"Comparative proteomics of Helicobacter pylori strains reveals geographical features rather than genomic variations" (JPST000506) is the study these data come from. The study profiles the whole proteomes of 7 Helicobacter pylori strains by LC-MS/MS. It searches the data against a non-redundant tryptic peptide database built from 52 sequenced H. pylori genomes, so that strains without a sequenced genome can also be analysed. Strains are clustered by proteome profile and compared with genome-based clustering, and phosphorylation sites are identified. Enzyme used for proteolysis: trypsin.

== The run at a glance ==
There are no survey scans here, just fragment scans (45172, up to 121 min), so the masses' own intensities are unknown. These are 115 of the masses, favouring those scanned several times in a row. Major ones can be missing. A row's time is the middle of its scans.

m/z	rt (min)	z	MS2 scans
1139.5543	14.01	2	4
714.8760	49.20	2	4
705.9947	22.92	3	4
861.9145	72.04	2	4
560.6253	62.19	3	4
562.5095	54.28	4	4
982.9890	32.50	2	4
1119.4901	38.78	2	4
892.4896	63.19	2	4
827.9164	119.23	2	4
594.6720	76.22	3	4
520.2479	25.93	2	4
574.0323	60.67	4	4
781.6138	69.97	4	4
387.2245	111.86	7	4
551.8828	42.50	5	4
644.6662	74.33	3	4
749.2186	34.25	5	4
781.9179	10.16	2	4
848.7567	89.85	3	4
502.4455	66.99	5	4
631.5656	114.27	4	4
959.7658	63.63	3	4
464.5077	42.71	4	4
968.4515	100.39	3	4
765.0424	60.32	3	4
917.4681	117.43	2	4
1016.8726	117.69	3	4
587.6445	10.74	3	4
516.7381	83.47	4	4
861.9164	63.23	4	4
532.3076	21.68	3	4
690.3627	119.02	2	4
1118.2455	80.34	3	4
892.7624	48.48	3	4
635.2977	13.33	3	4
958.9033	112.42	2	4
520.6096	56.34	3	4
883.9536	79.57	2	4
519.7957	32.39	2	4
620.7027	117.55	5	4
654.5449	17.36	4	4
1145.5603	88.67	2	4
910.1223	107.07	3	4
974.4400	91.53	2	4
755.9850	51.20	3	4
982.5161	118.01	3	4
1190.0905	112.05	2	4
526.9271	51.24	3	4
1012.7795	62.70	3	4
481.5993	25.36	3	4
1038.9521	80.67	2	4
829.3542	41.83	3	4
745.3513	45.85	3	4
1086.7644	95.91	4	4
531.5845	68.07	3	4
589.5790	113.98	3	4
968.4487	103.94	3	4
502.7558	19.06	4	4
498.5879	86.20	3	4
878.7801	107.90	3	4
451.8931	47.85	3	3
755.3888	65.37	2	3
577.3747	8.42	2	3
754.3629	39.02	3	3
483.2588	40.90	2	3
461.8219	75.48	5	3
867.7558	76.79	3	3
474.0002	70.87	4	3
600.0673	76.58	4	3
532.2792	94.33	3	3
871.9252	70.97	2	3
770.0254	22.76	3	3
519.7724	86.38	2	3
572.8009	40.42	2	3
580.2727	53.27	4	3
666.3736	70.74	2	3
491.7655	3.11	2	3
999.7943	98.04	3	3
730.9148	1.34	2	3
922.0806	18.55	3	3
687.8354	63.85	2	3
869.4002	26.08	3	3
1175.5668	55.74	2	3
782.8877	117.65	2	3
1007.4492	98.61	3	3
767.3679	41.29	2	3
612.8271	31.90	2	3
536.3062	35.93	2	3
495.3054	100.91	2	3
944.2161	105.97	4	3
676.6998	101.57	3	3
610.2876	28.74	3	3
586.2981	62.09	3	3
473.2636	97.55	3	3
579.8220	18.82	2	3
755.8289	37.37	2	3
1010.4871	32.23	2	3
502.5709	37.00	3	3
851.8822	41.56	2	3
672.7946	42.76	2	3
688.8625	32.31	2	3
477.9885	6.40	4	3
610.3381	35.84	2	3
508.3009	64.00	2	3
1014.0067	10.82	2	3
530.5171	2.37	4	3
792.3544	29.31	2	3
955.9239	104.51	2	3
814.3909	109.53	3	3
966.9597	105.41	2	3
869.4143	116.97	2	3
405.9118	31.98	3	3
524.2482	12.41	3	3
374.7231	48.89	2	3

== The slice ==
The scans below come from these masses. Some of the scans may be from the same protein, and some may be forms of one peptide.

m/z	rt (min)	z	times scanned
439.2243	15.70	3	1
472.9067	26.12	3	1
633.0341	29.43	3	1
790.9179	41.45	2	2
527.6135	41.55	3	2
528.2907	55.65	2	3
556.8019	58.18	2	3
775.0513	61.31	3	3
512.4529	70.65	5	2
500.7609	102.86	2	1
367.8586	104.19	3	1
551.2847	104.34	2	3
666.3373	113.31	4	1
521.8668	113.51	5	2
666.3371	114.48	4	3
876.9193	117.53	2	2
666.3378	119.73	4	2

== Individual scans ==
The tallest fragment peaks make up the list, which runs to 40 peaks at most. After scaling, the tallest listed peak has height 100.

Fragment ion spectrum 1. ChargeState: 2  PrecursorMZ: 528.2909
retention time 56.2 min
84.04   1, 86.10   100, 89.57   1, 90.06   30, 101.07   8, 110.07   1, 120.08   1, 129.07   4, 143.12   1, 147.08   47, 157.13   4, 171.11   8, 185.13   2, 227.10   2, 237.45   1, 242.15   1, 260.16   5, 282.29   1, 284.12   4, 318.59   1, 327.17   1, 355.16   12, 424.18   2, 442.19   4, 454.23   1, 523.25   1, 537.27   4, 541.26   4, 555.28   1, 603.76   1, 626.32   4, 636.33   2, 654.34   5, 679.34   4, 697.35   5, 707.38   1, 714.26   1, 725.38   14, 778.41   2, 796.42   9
Fragment ions:
| m/z | ion |
|---|---|
| 84.04 | imm(E-H2O) |
| 86.10 | imm(L/I) |
| 90.06 | y1 |
| 129.07 | y2-H2O |
| 143.12 | int. LG-CO |
| 147.08 | y2 |
| 157.13 | int. IA-CO |
| 171.11 | int. LG |
| 185.13 | int. IA |
| 227.10 | int. PE |
| 242.15 | y3-H2O |
| 260.16 | y3 |
| 284.12 | int. PEG |
| 355.16 | int. PEGA |
| 442.19 | int. PEGAS |
| 454.23 | b5 |
| 523.25 | b6-H2O |
| 541.26 | b6 |
| 555.28 | int. PEGASI |
| 636.33 | b7-H2O |
| 654.34 | b7 |
| 707.38 | b8-H2O |
| 725.38 | b8 |
| 778.41 | b9-H2O |
| 796.42 | b9 |
First choice: VPEGASIAALGA
Confidence: 99%
Other contenders: none found
Source protein: Large ribosomal subunit protein uL23 (rplW, P66119)

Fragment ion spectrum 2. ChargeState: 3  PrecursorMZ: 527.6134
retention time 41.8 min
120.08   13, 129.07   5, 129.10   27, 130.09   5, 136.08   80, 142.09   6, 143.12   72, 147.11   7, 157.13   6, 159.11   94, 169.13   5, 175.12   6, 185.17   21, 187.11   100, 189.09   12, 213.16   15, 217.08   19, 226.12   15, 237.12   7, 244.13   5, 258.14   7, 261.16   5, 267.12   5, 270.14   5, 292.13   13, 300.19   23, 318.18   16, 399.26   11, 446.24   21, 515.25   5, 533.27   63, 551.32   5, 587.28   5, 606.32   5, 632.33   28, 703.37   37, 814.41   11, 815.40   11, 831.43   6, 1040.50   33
Fragment ions:
| m/z | ion |
|---|---|
| 129.07 | int. GA |
| 129.10 | y1-H2O |
| 130.09 | y1-NH3 |
| 136.08 | imm(Y) |
| 147.11 | y1 |
| 159.11 | a2 |
| 185.17 | int. VI-CO |
| 187.11 | b2 |
| 189.09 | int. ST |
| 213.16 | int. VI |
| 244.13 | y2-NH3 |
| 258.14 | int. AVS |
| 261.16 | y2 |
| 292.13 | int. YQ |
| 300.19 | b3 |
| 318.18 | y3 |
| 399.26 | b4 |
| 446.24 | y5 |
| 515.25 | y6-H2O |
| 533.27 | y6 |
| 632.33 | y7 |
| 703.37 | y8 |
| 814.41 | y9-NH3 |
| 831.43 | y9 |
First choice: SVIVSTYQAVSGAGNK
Confidence: 99%
Other contenders: none found
Source protein: Aspartate-semialdehyde dehydrogenase (asd, Q9ZK28)

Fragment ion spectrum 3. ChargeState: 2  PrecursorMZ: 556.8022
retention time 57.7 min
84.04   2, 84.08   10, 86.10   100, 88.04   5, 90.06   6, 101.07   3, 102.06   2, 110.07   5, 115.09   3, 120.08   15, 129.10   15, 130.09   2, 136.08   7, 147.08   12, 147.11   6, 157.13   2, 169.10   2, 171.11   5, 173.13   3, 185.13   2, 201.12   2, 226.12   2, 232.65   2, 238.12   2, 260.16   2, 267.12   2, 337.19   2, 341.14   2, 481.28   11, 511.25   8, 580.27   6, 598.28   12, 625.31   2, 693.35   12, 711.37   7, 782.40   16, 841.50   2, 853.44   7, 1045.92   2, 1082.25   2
Against scan 1, the neutral mass is about 57.02 Da heavier. The peaks in common include scan 1's y1, y2 and y3. Shifted by that mass: scan 1's b5 to 511.25, b6 to 598.28, b7 to 711.37, b8 to 782.40, b9 to 853.44.
Fragment ions:
| m/z | ion |
|---|---|
| 84.04 | imm(E-H2O) |
| 86.10 | imm(L/I) |
| 90.06 | y1 |
| 102.06 | imm(E) |
| 129.10 | a1 |
| 147.08 | y2 |
| 157.13 | int. IA-CO |
| 171.11 | int. LG |
| 173.13 | int. SI-CO |
| 185.13 | int. IA |
| 201.12 | int. SI |
| 260.16 | y3 |
| 511.25 | b5 |
| 580.27 | b6-H2O |
| 598.28 | b6 |
| 693.35 | b7-H2O |
| 711.37 | b7 |
| 782.40 | b8 |
| 853.44 | b9 |
First choice: [Carbamidomethyl]-VPEGASIAALGA
Confidence: 65%
Other contenders: VPE[Carbamidomethyl]GASIAALGA - 5%
The doubt is over which residue is modified.
Source protein: Large ribosomal subunit protein uL23 (rplW, P66119), if the peptide is right

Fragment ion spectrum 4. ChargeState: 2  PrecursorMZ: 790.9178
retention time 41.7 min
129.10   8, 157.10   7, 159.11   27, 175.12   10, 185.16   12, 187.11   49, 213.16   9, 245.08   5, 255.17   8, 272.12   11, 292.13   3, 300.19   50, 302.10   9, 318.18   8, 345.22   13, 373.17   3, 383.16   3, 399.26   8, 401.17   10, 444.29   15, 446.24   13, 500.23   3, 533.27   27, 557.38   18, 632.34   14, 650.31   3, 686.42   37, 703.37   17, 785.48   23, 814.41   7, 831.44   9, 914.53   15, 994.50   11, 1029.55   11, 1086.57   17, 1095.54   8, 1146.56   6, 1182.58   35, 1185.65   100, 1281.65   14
Same neutral mass as scan 2, at another charge and at about the same time. Recurring here: scan 2's b3, b4, y3, y5, y6, y7, y8 and y9.
Fragment ions:
| m/z | ion |
|---|---|
| 129.10 | y1-H2O |
| 159.11 | a2 |
| 185.16 | int. VI-CO |
| 187.11 | b2 |
| 213.16 | int. VI |
| 292.13 | int. YQ |
| 300.19 | b3 |
| 318.18 | y3 |
| 399.26 | b4 |
| 446.24 | y5 |
| 533.27 | y6 |
| 632.34 | y7 |
| 703.37 | y8 |
| 814.41 | y9-NH3 |
| 831.44 | y9 |
| 994.50 | y10 |
| 1095.54 | y11 |
| 1182.58 | y12 |
| 1281.65 | y13 |
First choice: SVIVSTYQAVSGAGNK
Confidence: 99%
Other contenders: none found
Source protein: Aspartate-semialdehyde dehydrogenase (asd, Q9ZK28)

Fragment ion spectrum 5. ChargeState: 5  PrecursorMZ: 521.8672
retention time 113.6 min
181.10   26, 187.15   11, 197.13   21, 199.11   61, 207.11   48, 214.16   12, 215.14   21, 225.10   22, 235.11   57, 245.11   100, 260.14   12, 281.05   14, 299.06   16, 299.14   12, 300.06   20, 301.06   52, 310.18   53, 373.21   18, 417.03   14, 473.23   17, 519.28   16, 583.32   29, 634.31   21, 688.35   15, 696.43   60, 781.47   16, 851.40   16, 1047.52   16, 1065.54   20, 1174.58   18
Fragment ions:
| m/z | ion |
|---|---|
| 225.10 | b2 |
| 310.18 | y2 |
| 473.23 | y3 |
| 851.40 | y6 |
| 1047.52 | y8-H2O |
| 1065.54 | y8 |
First choice: SHNQHSIEIGVQIPTIYNTYYK
Confidence: 60%
Other contenders: none found
Source protein: Membrane protein (AA973_04150, A0A1A9H8U9), if the peptide is right

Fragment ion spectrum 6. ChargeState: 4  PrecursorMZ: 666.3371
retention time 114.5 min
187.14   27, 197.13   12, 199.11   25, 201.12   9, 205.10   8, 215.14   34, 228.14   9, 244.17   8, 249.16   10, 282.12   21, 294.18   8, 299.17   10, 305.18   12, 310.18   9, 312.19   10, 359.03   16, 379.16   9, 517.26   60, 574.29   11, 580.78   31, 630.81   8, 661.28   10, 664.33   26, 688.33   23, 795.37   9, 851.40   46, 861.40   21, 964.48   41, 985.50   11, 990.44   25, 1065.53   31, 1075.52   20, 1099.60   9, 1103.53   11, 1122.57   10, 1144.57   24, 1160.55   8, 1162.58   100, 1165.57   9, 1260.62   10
Fragment ions:
| m/z | ion |
|---|---|
| 187.14 | int. TI-CO |
| 197.13 | int. TI-H2O |
| 199.11 | int. PT |
| 201.12 | int. SI |
| 215.14 | int. TI |
| 228.14 | int. VQ |
| 282.12 | b2 |
| 294.18 | int. IPT-H2O |
| 310.18 | y2 |
| 312.19 | int. IPT |
| 379.16 | int. YNT |
| 574.29 | y4 |
| 580.78 | b10²⁺ |
| 661.28 | b5 |
| 688.33 | y5 |
| 851.40 | y6 |
| 861.40 | b7 |
| 964.48 | y7 |
| 990.44 | b8 |
| 1065.53 | y8 |
| 1103.53 | b9 |
| 1144.57 | y9-H2O |
| 1160.55 | b10 |
| 1162.58 | y9 |
First choice: [Carbamidomethyl]-SHNQHSIEIGVQIPTIYNTYYK
Confidence: 45%
Other contenders: SH[Carbamidomethyl]NQHSIEIGVQIPTIYNTYYK - 30%
The doubt is over which residue is modified.
Source protein: Membrane protein (AA973_04150, A0A1A9H8U9), if the peptide is right

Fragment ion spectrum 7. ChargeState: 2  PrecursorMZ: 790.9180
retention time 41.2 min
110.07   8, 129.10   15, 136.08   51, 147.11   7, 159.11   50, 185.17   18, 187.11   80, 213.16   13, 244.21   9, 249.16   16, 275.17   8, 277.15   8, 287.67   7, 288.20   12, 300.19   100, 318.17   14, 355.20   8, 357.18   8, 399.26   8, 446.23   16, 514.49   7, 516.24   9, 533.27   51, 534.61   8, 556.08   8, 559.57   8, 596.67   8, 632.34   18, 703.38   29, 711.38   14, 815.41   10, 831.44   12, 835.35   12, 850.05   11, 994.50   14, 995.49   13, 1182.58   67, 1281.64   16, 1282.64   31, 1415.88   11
The same precursor as scan 4. Recurring here: scan 4's y5, y6, y7, y8, y9, y10, y12 and y13.
Fragment ions:
| m/z | ion |
|---|---|
| 129.10 | y1-H2O |
| 136.08 | imm(Y) |
| 147.11 | y1 |
| 159.11 | a2 |
| 185.17 | int. VI-CO |
| 187.11 | b2 |
| 213.16 | int. VI |
| 300.19 | b3 |
| 318.17 | y3 |
| 399.26 | b4 |
| 446.23 | y5 |
| 516.24 | y6-NH3 |
| 533.27 | y6 |
| 632.34 | y7 |
| 703.38 | y8 |
| 831.44 | y9 |
| 994.50 | y10 |
| 1182.58 | y12 |
| 1281.64 | y13 |
First choice: SVIVSTYQAVSGAGNK
Confidence: 99%
Other contenders: none found
Source protein: Aspartate-semialdehyde dehydrogenase (asd, Q9ZK28)

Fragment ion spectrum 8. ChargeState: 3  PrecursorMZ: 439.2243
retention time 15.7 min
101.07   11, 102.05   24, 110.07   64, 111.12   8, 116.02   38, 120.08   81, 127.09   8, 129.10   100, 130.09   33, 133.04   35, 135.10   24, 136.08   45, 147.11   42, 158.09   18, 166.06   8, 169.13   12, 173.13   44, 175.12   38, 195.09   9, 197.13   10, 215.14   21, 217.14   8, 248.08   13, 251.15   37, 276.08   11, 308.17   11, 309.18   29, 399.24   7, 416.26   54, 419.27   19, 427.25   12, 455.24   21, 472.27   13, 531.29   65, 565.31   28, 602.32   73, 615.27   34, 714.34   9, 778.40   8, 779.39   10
Fragment ions:
| m/z | ion |
|---|---|
| 101.07 | imm(Q) |
| 110.07 | imm(H) |
| 120.08 | imm(F) |
| 133.04 | imm(C(cam)) |
| 158.09 | y1-NH3 |
| 175.12 | y1 |
| 195.09 | int. HG |
| 251.15 | b2 |
| 308.17 | b3 |
| 399.24 | y3-NH3 |
| 416.26 | y3 |
| 427.25 | a4 |
| 455.24 | b4 |
| 531.29 | y4 |
| 602.32 | y5 |
| 615.27 | b5 |
| 714.34 | b6 |
First choice: LHGFC[Carbamidomethyl]VADQLR
Confidence: 99%
Other contenders: none found
Source protein: Aspartate-semialdehyde dehydrogenase (asd, Q9ZK28)

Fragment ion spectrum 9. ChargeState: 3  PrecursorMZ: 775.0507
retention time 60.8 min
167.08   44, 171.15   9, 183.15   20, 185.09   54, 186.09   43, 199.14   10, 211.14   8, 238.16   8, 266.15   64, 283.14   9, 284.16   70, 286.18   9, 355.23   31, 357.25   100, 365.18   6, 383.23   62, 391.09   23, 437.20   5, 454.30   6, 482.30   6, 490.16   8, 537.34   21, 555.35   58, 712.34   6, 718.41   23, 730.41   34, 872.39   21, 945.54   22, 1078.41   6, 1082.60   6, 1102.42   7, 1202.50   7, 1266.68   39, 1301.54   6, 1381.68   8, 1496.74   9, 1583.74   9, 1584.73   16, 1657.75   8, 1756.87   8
Fragment ions:
| m/z | ion |
|---|---|
| 186.09 | b2 |
| 266.15 | int. PSV-H2O |
| 283.14 | b3 |
| 284.16 | int. PSV |
| 286.18 | int. SVV |
| 357.25 | y3 |
| 383.23 | int. PSVV |
| 391.09 | int. C[Carbamidomethyl]DD |
| 482.30 | int. PSVVV |
| 490.16 | int. VC[Carbamidomethyl]DD |
| 537.34 | y5-H2O |
| 555.35 | y5 |
| 712.34 | int. PSHNLY |
| 718.41 | y6 |
| 945.54 | y8 |
| 1082.60 | y9 |
| 1266.68 | y11 |
| 1496.74 | y13 |
First choice: NAPSVVVC[Carbamidomethyl]DDPSHNLYPTPLK
Confidence: 90%
Other contenders: none found
Source protein: Aspartate-semialdehyde dehydrogenase (asd, Q9ZK28)

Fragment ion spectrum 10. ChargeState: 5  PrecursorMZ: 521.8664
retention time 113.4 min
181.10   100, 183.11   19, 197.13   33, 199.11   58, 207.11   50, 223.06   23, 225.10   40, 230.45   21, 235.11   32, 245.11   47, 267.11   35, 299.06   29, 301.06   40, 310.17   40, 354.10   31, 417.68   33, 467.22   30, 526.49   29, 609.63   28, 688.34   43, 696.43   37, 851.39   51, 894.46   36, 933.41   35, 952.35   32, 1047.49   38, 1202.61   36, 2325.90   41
Fragment ions:
| m/z | ion |
|---|---|
| 225.10 | b2 |
| 310.17 | y2 |
| 417.68 | y6-NH3²⁺ |
| 467.22 | b8²⁺ |
| 688.34 | y5 |
| 851.39 | y6 |
| 933.41 | b8 |
| 1202.61 | b11 |
First choice: SHNQHSIEIGVQIPTIYNTYYK
Confidence: 90%
Other contenders: none found
Source protein: Membrane protein (AA973_04150, A0A1A9H8U9)

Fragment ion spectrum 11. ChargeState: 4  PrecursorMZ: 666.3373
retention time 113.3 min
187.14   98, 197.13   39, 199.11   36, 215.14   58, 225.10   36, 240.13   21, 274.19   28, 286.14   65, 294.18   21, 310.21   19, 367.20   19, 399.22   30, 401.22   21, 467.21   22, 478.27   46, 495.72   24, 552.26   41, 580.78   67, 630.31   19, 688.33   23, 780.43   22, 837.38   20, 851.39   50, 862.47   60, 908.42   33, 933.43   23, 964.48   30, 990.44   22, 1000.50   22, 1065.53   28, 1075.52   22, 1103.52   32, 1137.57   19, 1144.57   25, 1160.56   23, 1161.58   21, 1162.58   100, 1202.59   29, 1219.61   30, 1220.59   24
Compared with scan 10, the neutral mass is about 57.02 Da heavier. Shared peaks include that scan's b2, y5 and y6. Moved by the same mass, divided by the ion's charge: scan 10's b8 to 990.44, b8²⁺ to 495.72.
Fragment ions:
| m/z | ion |
|---|---|
| 187.14 | int. TI-CO |
| 197.13 | int. TI-H2O |
| 199.11 | int. PT |
| 215.14 | int. TI |
| 225.10 | b2 |
| 399.22 | int. EIGV |
| 495.72 | b8²⁺ |
| 552.26 | b9²⁺ |
| 580.78 | b10²⁺ |
| 630.31 | b11²⁺ |
| 688.33 | y5 |
| 851.39 | y6 |
| 964.48 | y7 |
| 990.44 | b8 |
| 1065.53 | y8 |
| 1103.52 | b9 |
| 1144.57 | y9-H2O |
| 1160.56 | b10 |
| 1162.58 | y9 |
First choice: SHNQH[Carbamidomethyl]SIEIGVQIPTIYNTYYK
Confidence: 55%
Other contenders: SHNQHSIE[Carbamidomethyl]IGVQIPTIYNTYYK - 20%
The doubt is over which residue is modified.
Source protein: Membrane protein (AA973_04150, A0A1A9H8U9), if the peptide is right

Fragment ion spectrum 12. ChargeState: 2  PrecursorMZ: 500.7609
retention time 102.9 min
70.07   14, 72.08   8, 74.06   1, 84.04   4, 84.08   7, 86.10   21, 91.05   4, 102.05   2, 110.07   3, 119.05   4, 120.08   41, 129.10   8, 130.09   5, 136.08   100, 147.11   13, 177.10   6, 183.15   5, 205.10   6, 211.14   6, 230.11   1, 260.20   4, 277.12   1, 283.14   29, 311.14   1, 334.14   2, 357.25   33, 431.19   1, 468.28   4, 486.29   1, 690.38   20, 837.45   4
Fragment ions:
| m/z | ion |
|---|---|
| 70.07 | imm(P) |
| 84.04 | imm(E-H2O) |
| 84.08 | imm(K-NH3) |
| 86.10 | imm(L/I) |
| 102.05 | imm(E) |
| 120.08 | imm(F) |
| 129.10 | y1-H2O |
| 130.09 | y1-NH3 |
| 136.08 | imm(Y) |
| 147.11 | y1 |
| 177.10 | int. FG-CO |
| 183.15 | int. PL-CO |
| 205.10 | int. FG |
| 211.14 | int. PL |
| 260.20 | y2 |
| 277.12 | int. FE |
| 283.14 | a2 |
| 311.14 | b2 |
| 334.14 | int. GFE |
| 357.25 | y3 |
| 431.19 | int. GFEP |
| 468.28 | y4-H2O |
| 486.29 | y4 |
| 690.38 | y6 |
| 837.45 | y7 |
First choice: YFGFEPLK
Confidence: 99%
Other contenders: none found
Source protein: Large ribosomal subunit protein uL23 (rplW, P66119)

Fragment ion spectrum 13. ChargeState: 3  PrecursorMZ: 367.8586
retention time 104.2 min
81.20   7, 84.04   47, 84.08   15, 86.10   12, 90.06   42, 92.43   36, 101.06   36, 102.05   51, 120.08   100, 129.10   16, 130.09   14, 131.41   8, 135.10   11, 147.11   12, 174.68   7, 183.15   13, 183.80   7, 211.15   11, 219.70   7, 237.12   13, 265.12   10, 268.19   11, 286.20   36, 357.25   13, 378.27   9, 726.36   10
Fragment ions:
| m/z | ion |
|---|---|
| 84.04 | imm(E-H2O) |
| 84.08 | imm(K-NH3) |
| 86.10 | imm(L/I) |
| 102.05 | imm(E) |
| 120.08 | imm(F) |
| 129.10 | y1-H2O |
| 130.09 | y1-NH3 |
| 147.11 | y1 |
| 237.12 | a2 |
| 265.12 | b2 |
| 357.25 | y3 |
First choice: TYFGFEPLK
Confidence: 90%
Other contenders: none found
Source protein: Large ribosomal subunit protein uL23 (rplW, P66119)

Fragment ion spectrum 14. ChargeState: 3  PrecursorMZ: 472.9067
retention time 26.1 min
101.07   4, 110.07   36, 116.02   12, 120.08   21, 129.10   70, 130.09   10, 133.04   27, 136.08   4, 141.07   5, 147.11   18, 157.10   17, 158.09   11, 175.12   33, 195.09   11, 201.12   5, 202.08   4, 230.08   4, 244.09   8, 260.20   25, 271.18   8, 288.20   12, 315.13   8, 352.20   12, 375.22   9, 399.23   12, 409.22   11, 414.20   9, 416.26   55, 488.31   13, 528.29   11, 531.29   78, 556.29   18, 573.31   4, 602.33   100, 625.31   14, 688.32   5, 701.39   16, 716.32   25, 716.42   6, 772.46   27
Compared with scan 8, this peptide measures about 101.05 Da heavier. Shared peaks include scan 8's y1, y3, y4 and y5. Moved by the same mass: scan 8's b2 to 352.20 (b3 here), b3 to 409.22 (b4 here), b4 to 556.29 (b5 here), b5 to 716.32 (b6 here).
Fragment ions:
| m/z | ion |
|---|---|
| 101.07 | imm(Q) |
| 110.07 | imm(H) |
| 120.08 | imm(F) |
| 133.04 | imm(C(cam)) |
| 158.09 | y1-NH3 |
| 175.12 | y1 |
| 195.09 | int. HG |
| 244.09 | int. DQ |
| 271.18 | y2-NH3 |
| 288.20 | y2 |
| 315.13 | int. ADQ |
| 352.20 | b3 |
| 399.23 | y3-NH3 |
| 409.22 | b4 |
| 414.20 | int. VADQ |
| 416.26 | y3 |
| 528.29 | a5 |
| 531.29 | y4 |
| 556.29 | b5 |
| 602.33 | y5 |
| 688.32 | a6 |
| 701.39 | y6 |
| 716.32 | b6 |
First choice: TLHGFC[Carbamidomethyl]VADQLR
Confidence: 99%
Other contenders: none found
Source protein: Aspartate-semialdehyde dehydrogenase (asd, Q9ZK28)

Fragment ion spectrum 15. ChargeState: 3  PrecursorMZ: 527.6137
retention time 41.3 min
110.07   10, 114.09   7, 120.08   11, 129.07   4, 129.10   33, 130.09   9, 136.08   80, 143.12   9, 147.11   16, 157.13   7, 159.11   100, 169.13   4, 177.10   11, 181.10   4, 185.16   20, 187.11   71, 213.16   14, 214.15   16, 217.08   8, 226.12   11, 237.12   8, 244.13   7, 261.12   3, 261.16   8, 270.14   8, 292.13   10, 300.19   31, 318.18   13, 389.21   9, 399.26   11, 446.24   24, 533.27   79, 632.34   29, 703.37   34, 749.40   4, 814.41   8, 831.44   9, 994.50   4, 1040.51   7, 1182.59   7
Same precursor as scan 2. Shared peaks include that scan's y1, y2, y3, y5, y6, y7, y8 and y9.
Fragment ions:
| m/z | ion |
|---|---|
| 129.07 | int. GA |
| 129.10 | y1-H2O |
| 130.09 | y1-NH3 |
| 136.08 | imm(Y) |
| 147.11 | y1 |
| 159.11 | a2 |
| 185.16 | int. VI-CO |
| 187.11 | b2 |
| 213.16 | int. VI |
| 244.13 | y2-NH3 |
| 261.16 | y2 |
| 292.13 | int. YQ |
| 300.19 | b3 |
| 318.18 | y3 |
| 389.21 | y4 |
| 399.26 | b4 |
| 446.24 | y5 |
| 533.27 | y6 |
| 632.34 | y7 |
| 703.37 | y8 |
| 814.41 | y9-NH3 |
| 831.44 | y9 |
| 994.50 | y10 |
| 1182.59 | y12 |
First choice: SVIVSTYQAVSGAGNK
Confidence: 99%
Other contenders: none found
Source protein: Aspartate-semialdehyde dehydrogenase (asd, Q9ZK28)

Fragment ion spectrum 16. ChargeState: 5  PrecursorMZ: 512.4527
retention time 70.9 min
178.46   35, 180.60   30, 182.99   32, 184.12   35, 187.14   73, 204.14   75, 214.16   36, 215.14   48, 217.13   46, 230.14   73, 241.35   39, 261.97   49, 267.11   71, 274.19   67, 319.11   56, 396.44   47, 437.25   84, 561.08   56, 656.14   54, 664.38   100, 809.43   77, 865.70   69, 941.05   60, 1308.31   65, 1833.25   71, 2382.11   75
Fragment ions: none made
First choice: unknown

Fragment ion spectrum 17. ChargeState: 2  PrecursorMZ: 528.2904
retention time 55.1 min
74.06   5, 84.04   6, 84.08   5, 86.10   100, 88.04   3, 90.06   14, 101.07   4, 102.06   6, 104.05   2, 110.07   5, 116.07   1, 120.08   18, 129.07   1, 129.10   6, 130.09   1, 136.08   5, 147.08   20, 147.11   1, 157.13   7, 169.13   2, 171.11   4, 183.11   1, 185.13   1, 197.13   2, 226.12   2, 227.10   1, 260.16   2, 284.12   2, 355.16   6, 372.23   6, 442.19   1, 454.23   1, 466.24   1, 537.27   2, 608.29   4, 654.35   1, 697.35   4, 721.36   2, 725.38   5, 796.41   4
Same precursor as scan 1. Recurring here: scan 1's b5, b7, b8, b9, y1, y2 and y3.
Fragment ions:
| m/z | ion |
|---|---|
| 84.04 | imm(E-H2O) |
| 86.10 | imm(L/I) |
| 90.06 | y1 |
| 102.06 | imm(E) |
| 129.07 | y2-H2O |
| 147.08 | y2 |
| 157.13 | int. IA-CO |
| 169.13 | a2 |
| 171.11 | int. LG |
| 185.13 | int. IA |
| 197.13 | b2 |
| 227.10 | int. PE |
| 260.16 | y3 |
| 284.12 | int. PEG |
| 355.16 | int. PEGA |
| 442.19 | int. PEGAS |
| 454.23 | b5 |
| 654.35 | b7 |
| 725.38 | b8 |
| 796.41 | b9 |
First choice: VPEGASIAALGA
Confidence: 99%
Other contenders: none found
Source protein: Large ribosomal subunit protein uL23 (rplW, P66119)

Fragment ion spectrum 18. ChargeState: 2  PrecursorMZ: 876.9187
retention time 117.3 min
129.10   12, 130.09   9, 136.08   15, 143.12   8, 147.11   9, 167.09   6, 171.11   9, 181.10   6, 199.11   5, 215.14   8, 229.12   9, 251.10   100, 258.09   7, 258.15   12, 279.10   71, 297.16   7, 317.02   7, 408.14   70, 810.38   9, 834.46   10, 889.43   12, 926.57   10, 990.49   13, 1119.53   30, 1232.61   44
Fragment ions:
| m/z | ion |
|---|---|
| 129.10 | y1-H2O |
| 130.09 | y1-NH3 |
| 136.08 | imm(Y) |
| 147.11 | y1 |
| 229.12 | int. EV |
| 251.10 | a2 |
| 258.15 | y2-H2O |
| 279.10 | b2 |
| 408.14 | b3 |
| 990.49 | y8 |
| 1119.53 | y9 |
| 1232.61 | y10 |
First choice: DYEILETTHEVFEK
Confidence: 99%
Other contenders: none found
Source protein: Aspartate-semialdehyde dehydrogenase (asd, Q9ZK28)

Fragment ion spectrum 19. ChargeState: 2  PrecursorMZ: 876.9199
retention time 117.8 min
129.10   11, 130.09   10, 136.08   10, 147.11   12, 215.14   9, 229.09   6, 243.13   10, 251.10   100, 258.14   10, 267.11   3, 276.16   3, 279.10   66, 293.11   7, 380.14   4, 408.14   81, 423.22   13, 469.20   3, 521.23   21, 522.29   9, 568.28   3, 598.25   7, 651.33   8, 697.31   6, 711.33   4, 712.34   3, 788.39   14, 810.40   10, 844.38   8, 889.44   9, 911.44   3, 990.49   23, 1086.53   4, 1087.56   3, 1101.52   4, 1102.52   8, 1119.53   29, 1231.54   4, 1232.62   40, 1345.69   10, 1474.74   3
The same precursor as scan 18. Shared peaks include scan 18's b2, b3, y1, y8, y9 and y10.
Fragment ions:
| m/z | ion |
|---|---|
| 129.10 | y1-H2O |
| 130.09 | y1-NH3 |
| 136.08 | imm(Y) |
| 147.11 | y1 |
| 215.14 | int. EI-CO |
| 243.13 | int. EI |
| 251.10 | a2 |
| 258.14 | y2-H2O |
| 267.11 | int. HE |
| 276.16 | y2 |
| 279.10 | b2 |
| 293.11 | int. YE |
| 380.14 | a3 |
| 408.14 | b3 |
| 423.22 | y3 |
| 469.20 | int. ETTH |
| 521.23 | b4 |
| 522.29 | y4 |
| 651.33 | y5 |
| 788.39 | y6 |
| 810.40 | y13-H2O²⁺ |
| 889.44 | y7 |
| 990.49 | y8 |
| 1101.52 | y9-H2O |
| 1119.53 | y9 |
| 1231.54 | b10 |
| 1232.62 | y10 |
| 1345.69 | y11 |
| 1474.74 | y12 |
First choice: DYEILETTHEVFEK
Confidence: 99%
Other contenders: none found
Source protein: Aspartate-semialdehyde dehydrogenase (asd, Q9ZK28)

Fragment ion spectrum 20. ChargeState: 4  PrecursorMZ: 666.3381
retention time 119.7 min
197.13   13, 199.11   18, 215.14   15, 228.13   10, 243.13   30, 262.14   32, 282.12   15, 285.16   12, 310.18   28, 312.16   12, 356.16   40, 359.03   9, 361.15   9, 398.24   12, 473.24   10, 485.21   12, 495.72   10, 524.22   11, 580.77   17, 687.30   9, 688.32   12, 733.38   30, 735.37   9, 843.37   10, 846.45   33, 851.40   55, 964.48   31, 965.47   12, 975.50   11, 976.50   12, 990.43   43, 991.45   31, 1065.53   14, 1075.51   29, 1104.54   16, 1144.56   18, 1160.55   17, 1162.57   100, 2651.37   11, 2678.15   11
Fragment ions:
| m/z | ion |
|---|---|
| 197.13 | int. TI-H2O |
| 199.11 | int. PT |
| 215.14 | int. TI |
| 228.13 | int. VQ |
| 243.13 | int. IE |
| 282.12 | b2 |
| 285.16 | int. GVQ |
| 310.18 | y2 |
| 398.24 | int. IGVQ |
| 473.24 | y3 |
| 495.72 | b8²⁺ |
| 524.22 | b4 |
| 580.77 | b10²⁺ |
| 688.32 | y5 |
| 843.37 | b7-H2O |
| 851.40 | y6 |
| 964.48 | y7 |
| 990.43 | b8 |
| 1065.53 | y8 |
| 1144.56 | y9-H2O |
| 1160.55 | b10 |
| 1162.57 | y9 |
First choice: [Carbamidomethyl]-SHNQHSIEIGVQIPTIYNTYYK
Confidence: 45%
Other contenders: SH[Carbamidomethyl]NQHSIEIGVQIPTIYNTYYK - 30%
The doubt is over which residue is modified.
Source protein: Membrane protein (AA973_04150, A0A1A9H8U9), if the peptide is right

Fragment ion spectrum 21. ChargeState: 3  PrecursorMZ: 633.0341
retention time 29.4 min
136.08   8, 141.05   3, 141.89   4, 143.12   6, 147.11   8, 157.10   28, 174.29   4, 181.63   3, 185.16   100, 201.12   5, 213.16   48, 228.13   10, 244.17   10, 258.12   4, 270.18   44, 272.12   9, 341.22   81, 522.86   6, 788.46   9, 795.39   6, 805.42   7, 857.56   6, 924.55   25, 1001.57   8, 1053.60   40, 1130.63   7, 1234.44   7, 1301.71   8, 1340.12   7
Fragment ions:
| m/z | ion |
|---|---|
| 147.11 | y1 |
| 157.10 | b2 |
| 270.18 | b3 |
| 788.46 | y6 |
| 1001.57 | y8 |
| 1301.71 | y11 |
First choice: GVLVVQTAQNVTK[Carbamidomethyl]NQLK
Confidence: 35%
Other contenders: none found
Source protein: Large ribosomal subunit protein uL23 (rplW, P66119), if the peptide is right

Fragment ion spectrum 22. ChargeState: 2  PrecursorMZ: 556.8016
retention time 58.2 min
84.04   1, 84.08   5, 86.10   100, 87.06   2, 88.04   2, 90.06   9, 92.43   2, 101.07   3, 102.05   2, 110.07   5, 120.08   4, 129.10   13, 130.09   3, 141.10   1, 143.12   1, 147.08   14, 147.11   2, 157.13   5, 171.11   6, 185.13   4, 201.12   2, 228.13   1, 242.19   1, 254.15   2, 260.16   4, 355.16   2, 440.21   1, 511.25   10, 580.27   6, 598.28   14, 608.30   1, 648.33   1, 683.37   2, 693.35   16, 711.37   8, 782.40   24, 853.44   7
Relative to scan 1, this peptide measures about 57.02 Da heavier. The peaks in common include that scan's y1, y2 and y3. Shifted by that mass: that scan's b5 to 511.25, b6 to 598.28, b7 to 711.37, b8 to 782.40, b9 to 853.44.
Fragment ions:
| m/z | ion |
|---|---|
| 84.04 | imm(E-H2O) |
| 86.10 | imm(L/I) |
| 90.06 | y1 |
| 102.05 | imm(E) |
| 129.10 | a1 |
| 143.12 | int. LG-CO |
| 147.08 | y2 |
| 157.13 | int. IA-CO |
| 171.11 | int. LG |
| 185.13 | int. IA |
| 201.12 | int. SI |
| 254.15 | b2 |
| 260.16 | y3 |
| 355.16 | int. PEGA |
| 440.21 | b4 |
| 511.25 | b5 |
| 580.27 | b6-H2O |
| 598.28 | b6 |
| 683.37 | a7 |
| 693.35 | b7-H2O |
| 711.37 | b7 |
| 782.40 | b8 |
| 853.44 | b9 |
First choice: [Carbamidomethyl]-VPEGASIAALGA
Confidence: 70%
Other contenders: none found
Source protein: Large ribosomal subunit protein uL23 (rplW, P66119), if the peptide is right

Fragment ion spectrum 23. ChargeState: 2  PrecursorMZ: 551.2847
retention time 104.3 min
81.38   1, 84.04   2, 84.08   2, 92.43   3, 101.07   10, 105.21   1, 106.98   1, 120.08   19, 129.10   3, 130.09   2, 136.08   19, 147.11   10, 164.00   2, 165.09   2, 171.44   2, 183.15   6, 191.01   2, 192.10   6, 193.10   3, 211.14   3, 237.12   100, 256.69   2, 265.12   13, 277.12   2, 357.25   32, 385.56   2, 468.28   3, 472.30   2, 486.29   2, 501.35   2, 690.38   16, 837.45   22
The same neutral mass as scan 13, at another charge and at about the same time. Shared peaks include scan 13's b2, y1 and y3.
Fragment ions:
| m/z | ion |
|---|---|
| 84.04 | imm(E-H2O) |
| 84.08 | imm(K-NH3) |
| 120.08 | imm(F) |
| 129.10 | y1-H2O |
| 130.09 | y1-NH3 |
| 136.08 | imm(Y) |
| 147.11 | y1 |
| 183.15 | int. PL-CO |
| 211.14 | int. PL |
| 237.12 | a2 |
| 265.12 | b2 |
| 277.12 | int. FE |
| 357.25 | y3 |
| 468.28 | y4-H2O |
| 486.29 | y4 |
| 690.38 | y6 |
| 837.45 | y7 |
First choice: TYFGFEPLK
Confidence: 99%
Other contenders: none found
Source protein: Large ribosomal subunit protein uL23 (rplW, P66119)

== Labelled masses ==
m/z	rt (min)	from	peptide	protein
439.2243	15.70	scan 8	LHGFC[Carbamidomethyl]VADQLR	asd
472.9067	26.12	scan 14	TLHGFC[Carbamidomethyl]VADQLR	asd
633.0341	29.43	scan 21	GVLVVQTAQNVTK[Carbamidomethyl]NQLK (only a guess)	rplW, if the peptide is right
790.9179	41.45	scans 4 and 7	SVIVSTYQAVSGAGNK	asd
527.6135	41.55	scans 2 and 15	SVIVSTYQAVSGAGNK	asd
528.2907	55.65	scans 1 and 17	VPEGASIAALGA	rplW
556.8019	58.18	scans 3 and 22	[Carbamidomethyl]-VPEGASIAALGA (uncertain)	rplW, if the peptide is right
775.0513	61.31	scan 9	NAPSVVVC[Carbamidomethyl]DDPSHNLYPTPLK	asd
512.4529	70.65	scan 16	unknown	-
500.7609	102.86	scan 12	YFGFEPLK	rplW
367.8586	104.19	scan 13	TYFGFEPLK	rplW
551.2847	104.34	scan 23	TYFGFEPLK	rplW
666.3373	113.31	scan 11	SHNQH[Carbamidomethyl]SIEIGVQIPTIYNTYYK (uncertain)	Membrane protein (A0A1A9H8U9), if the peptide is right
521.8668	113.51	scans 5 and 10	SHNQHSIEIGVQIPTIYNTYYK	Membrane protein (A0A1A9H8U9)
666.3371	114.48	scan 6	[Carbamidomethyl]-SHNQHSIEIGVQIPTIYNTYYK (only a guess)	Membrane protein (A0A1A9H8U9), if the peptide is right
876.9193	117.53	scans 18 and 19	DYEILETTHEVFEK	asd
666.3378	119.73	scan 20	[Carbamidomethyl]-SHNQHSIEIGVQIPTIYNTYYK (only a guess)	Membrane protein (A0A1A9H8U9), if the peptide is right

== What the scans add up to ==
- Scans 1, 12, 13, 17 and 23: 3 peptides of Large ribosomal subunit protein uL23 (rplW, P66119). These scans cover residues 44-52 and 82-93 of its 93 residues. Scans 3, 21 and 22 may belong here too.
- Scans 2, 4, 7, 8, 9, 14, 15, 18 and 19: 5 peptides of Aspartate-semialdehyde dehydrogenase (asd, Q9ZK28). These scans cover residues 52-65, 151-166, 276-296 and 317-328 of its 346 residues.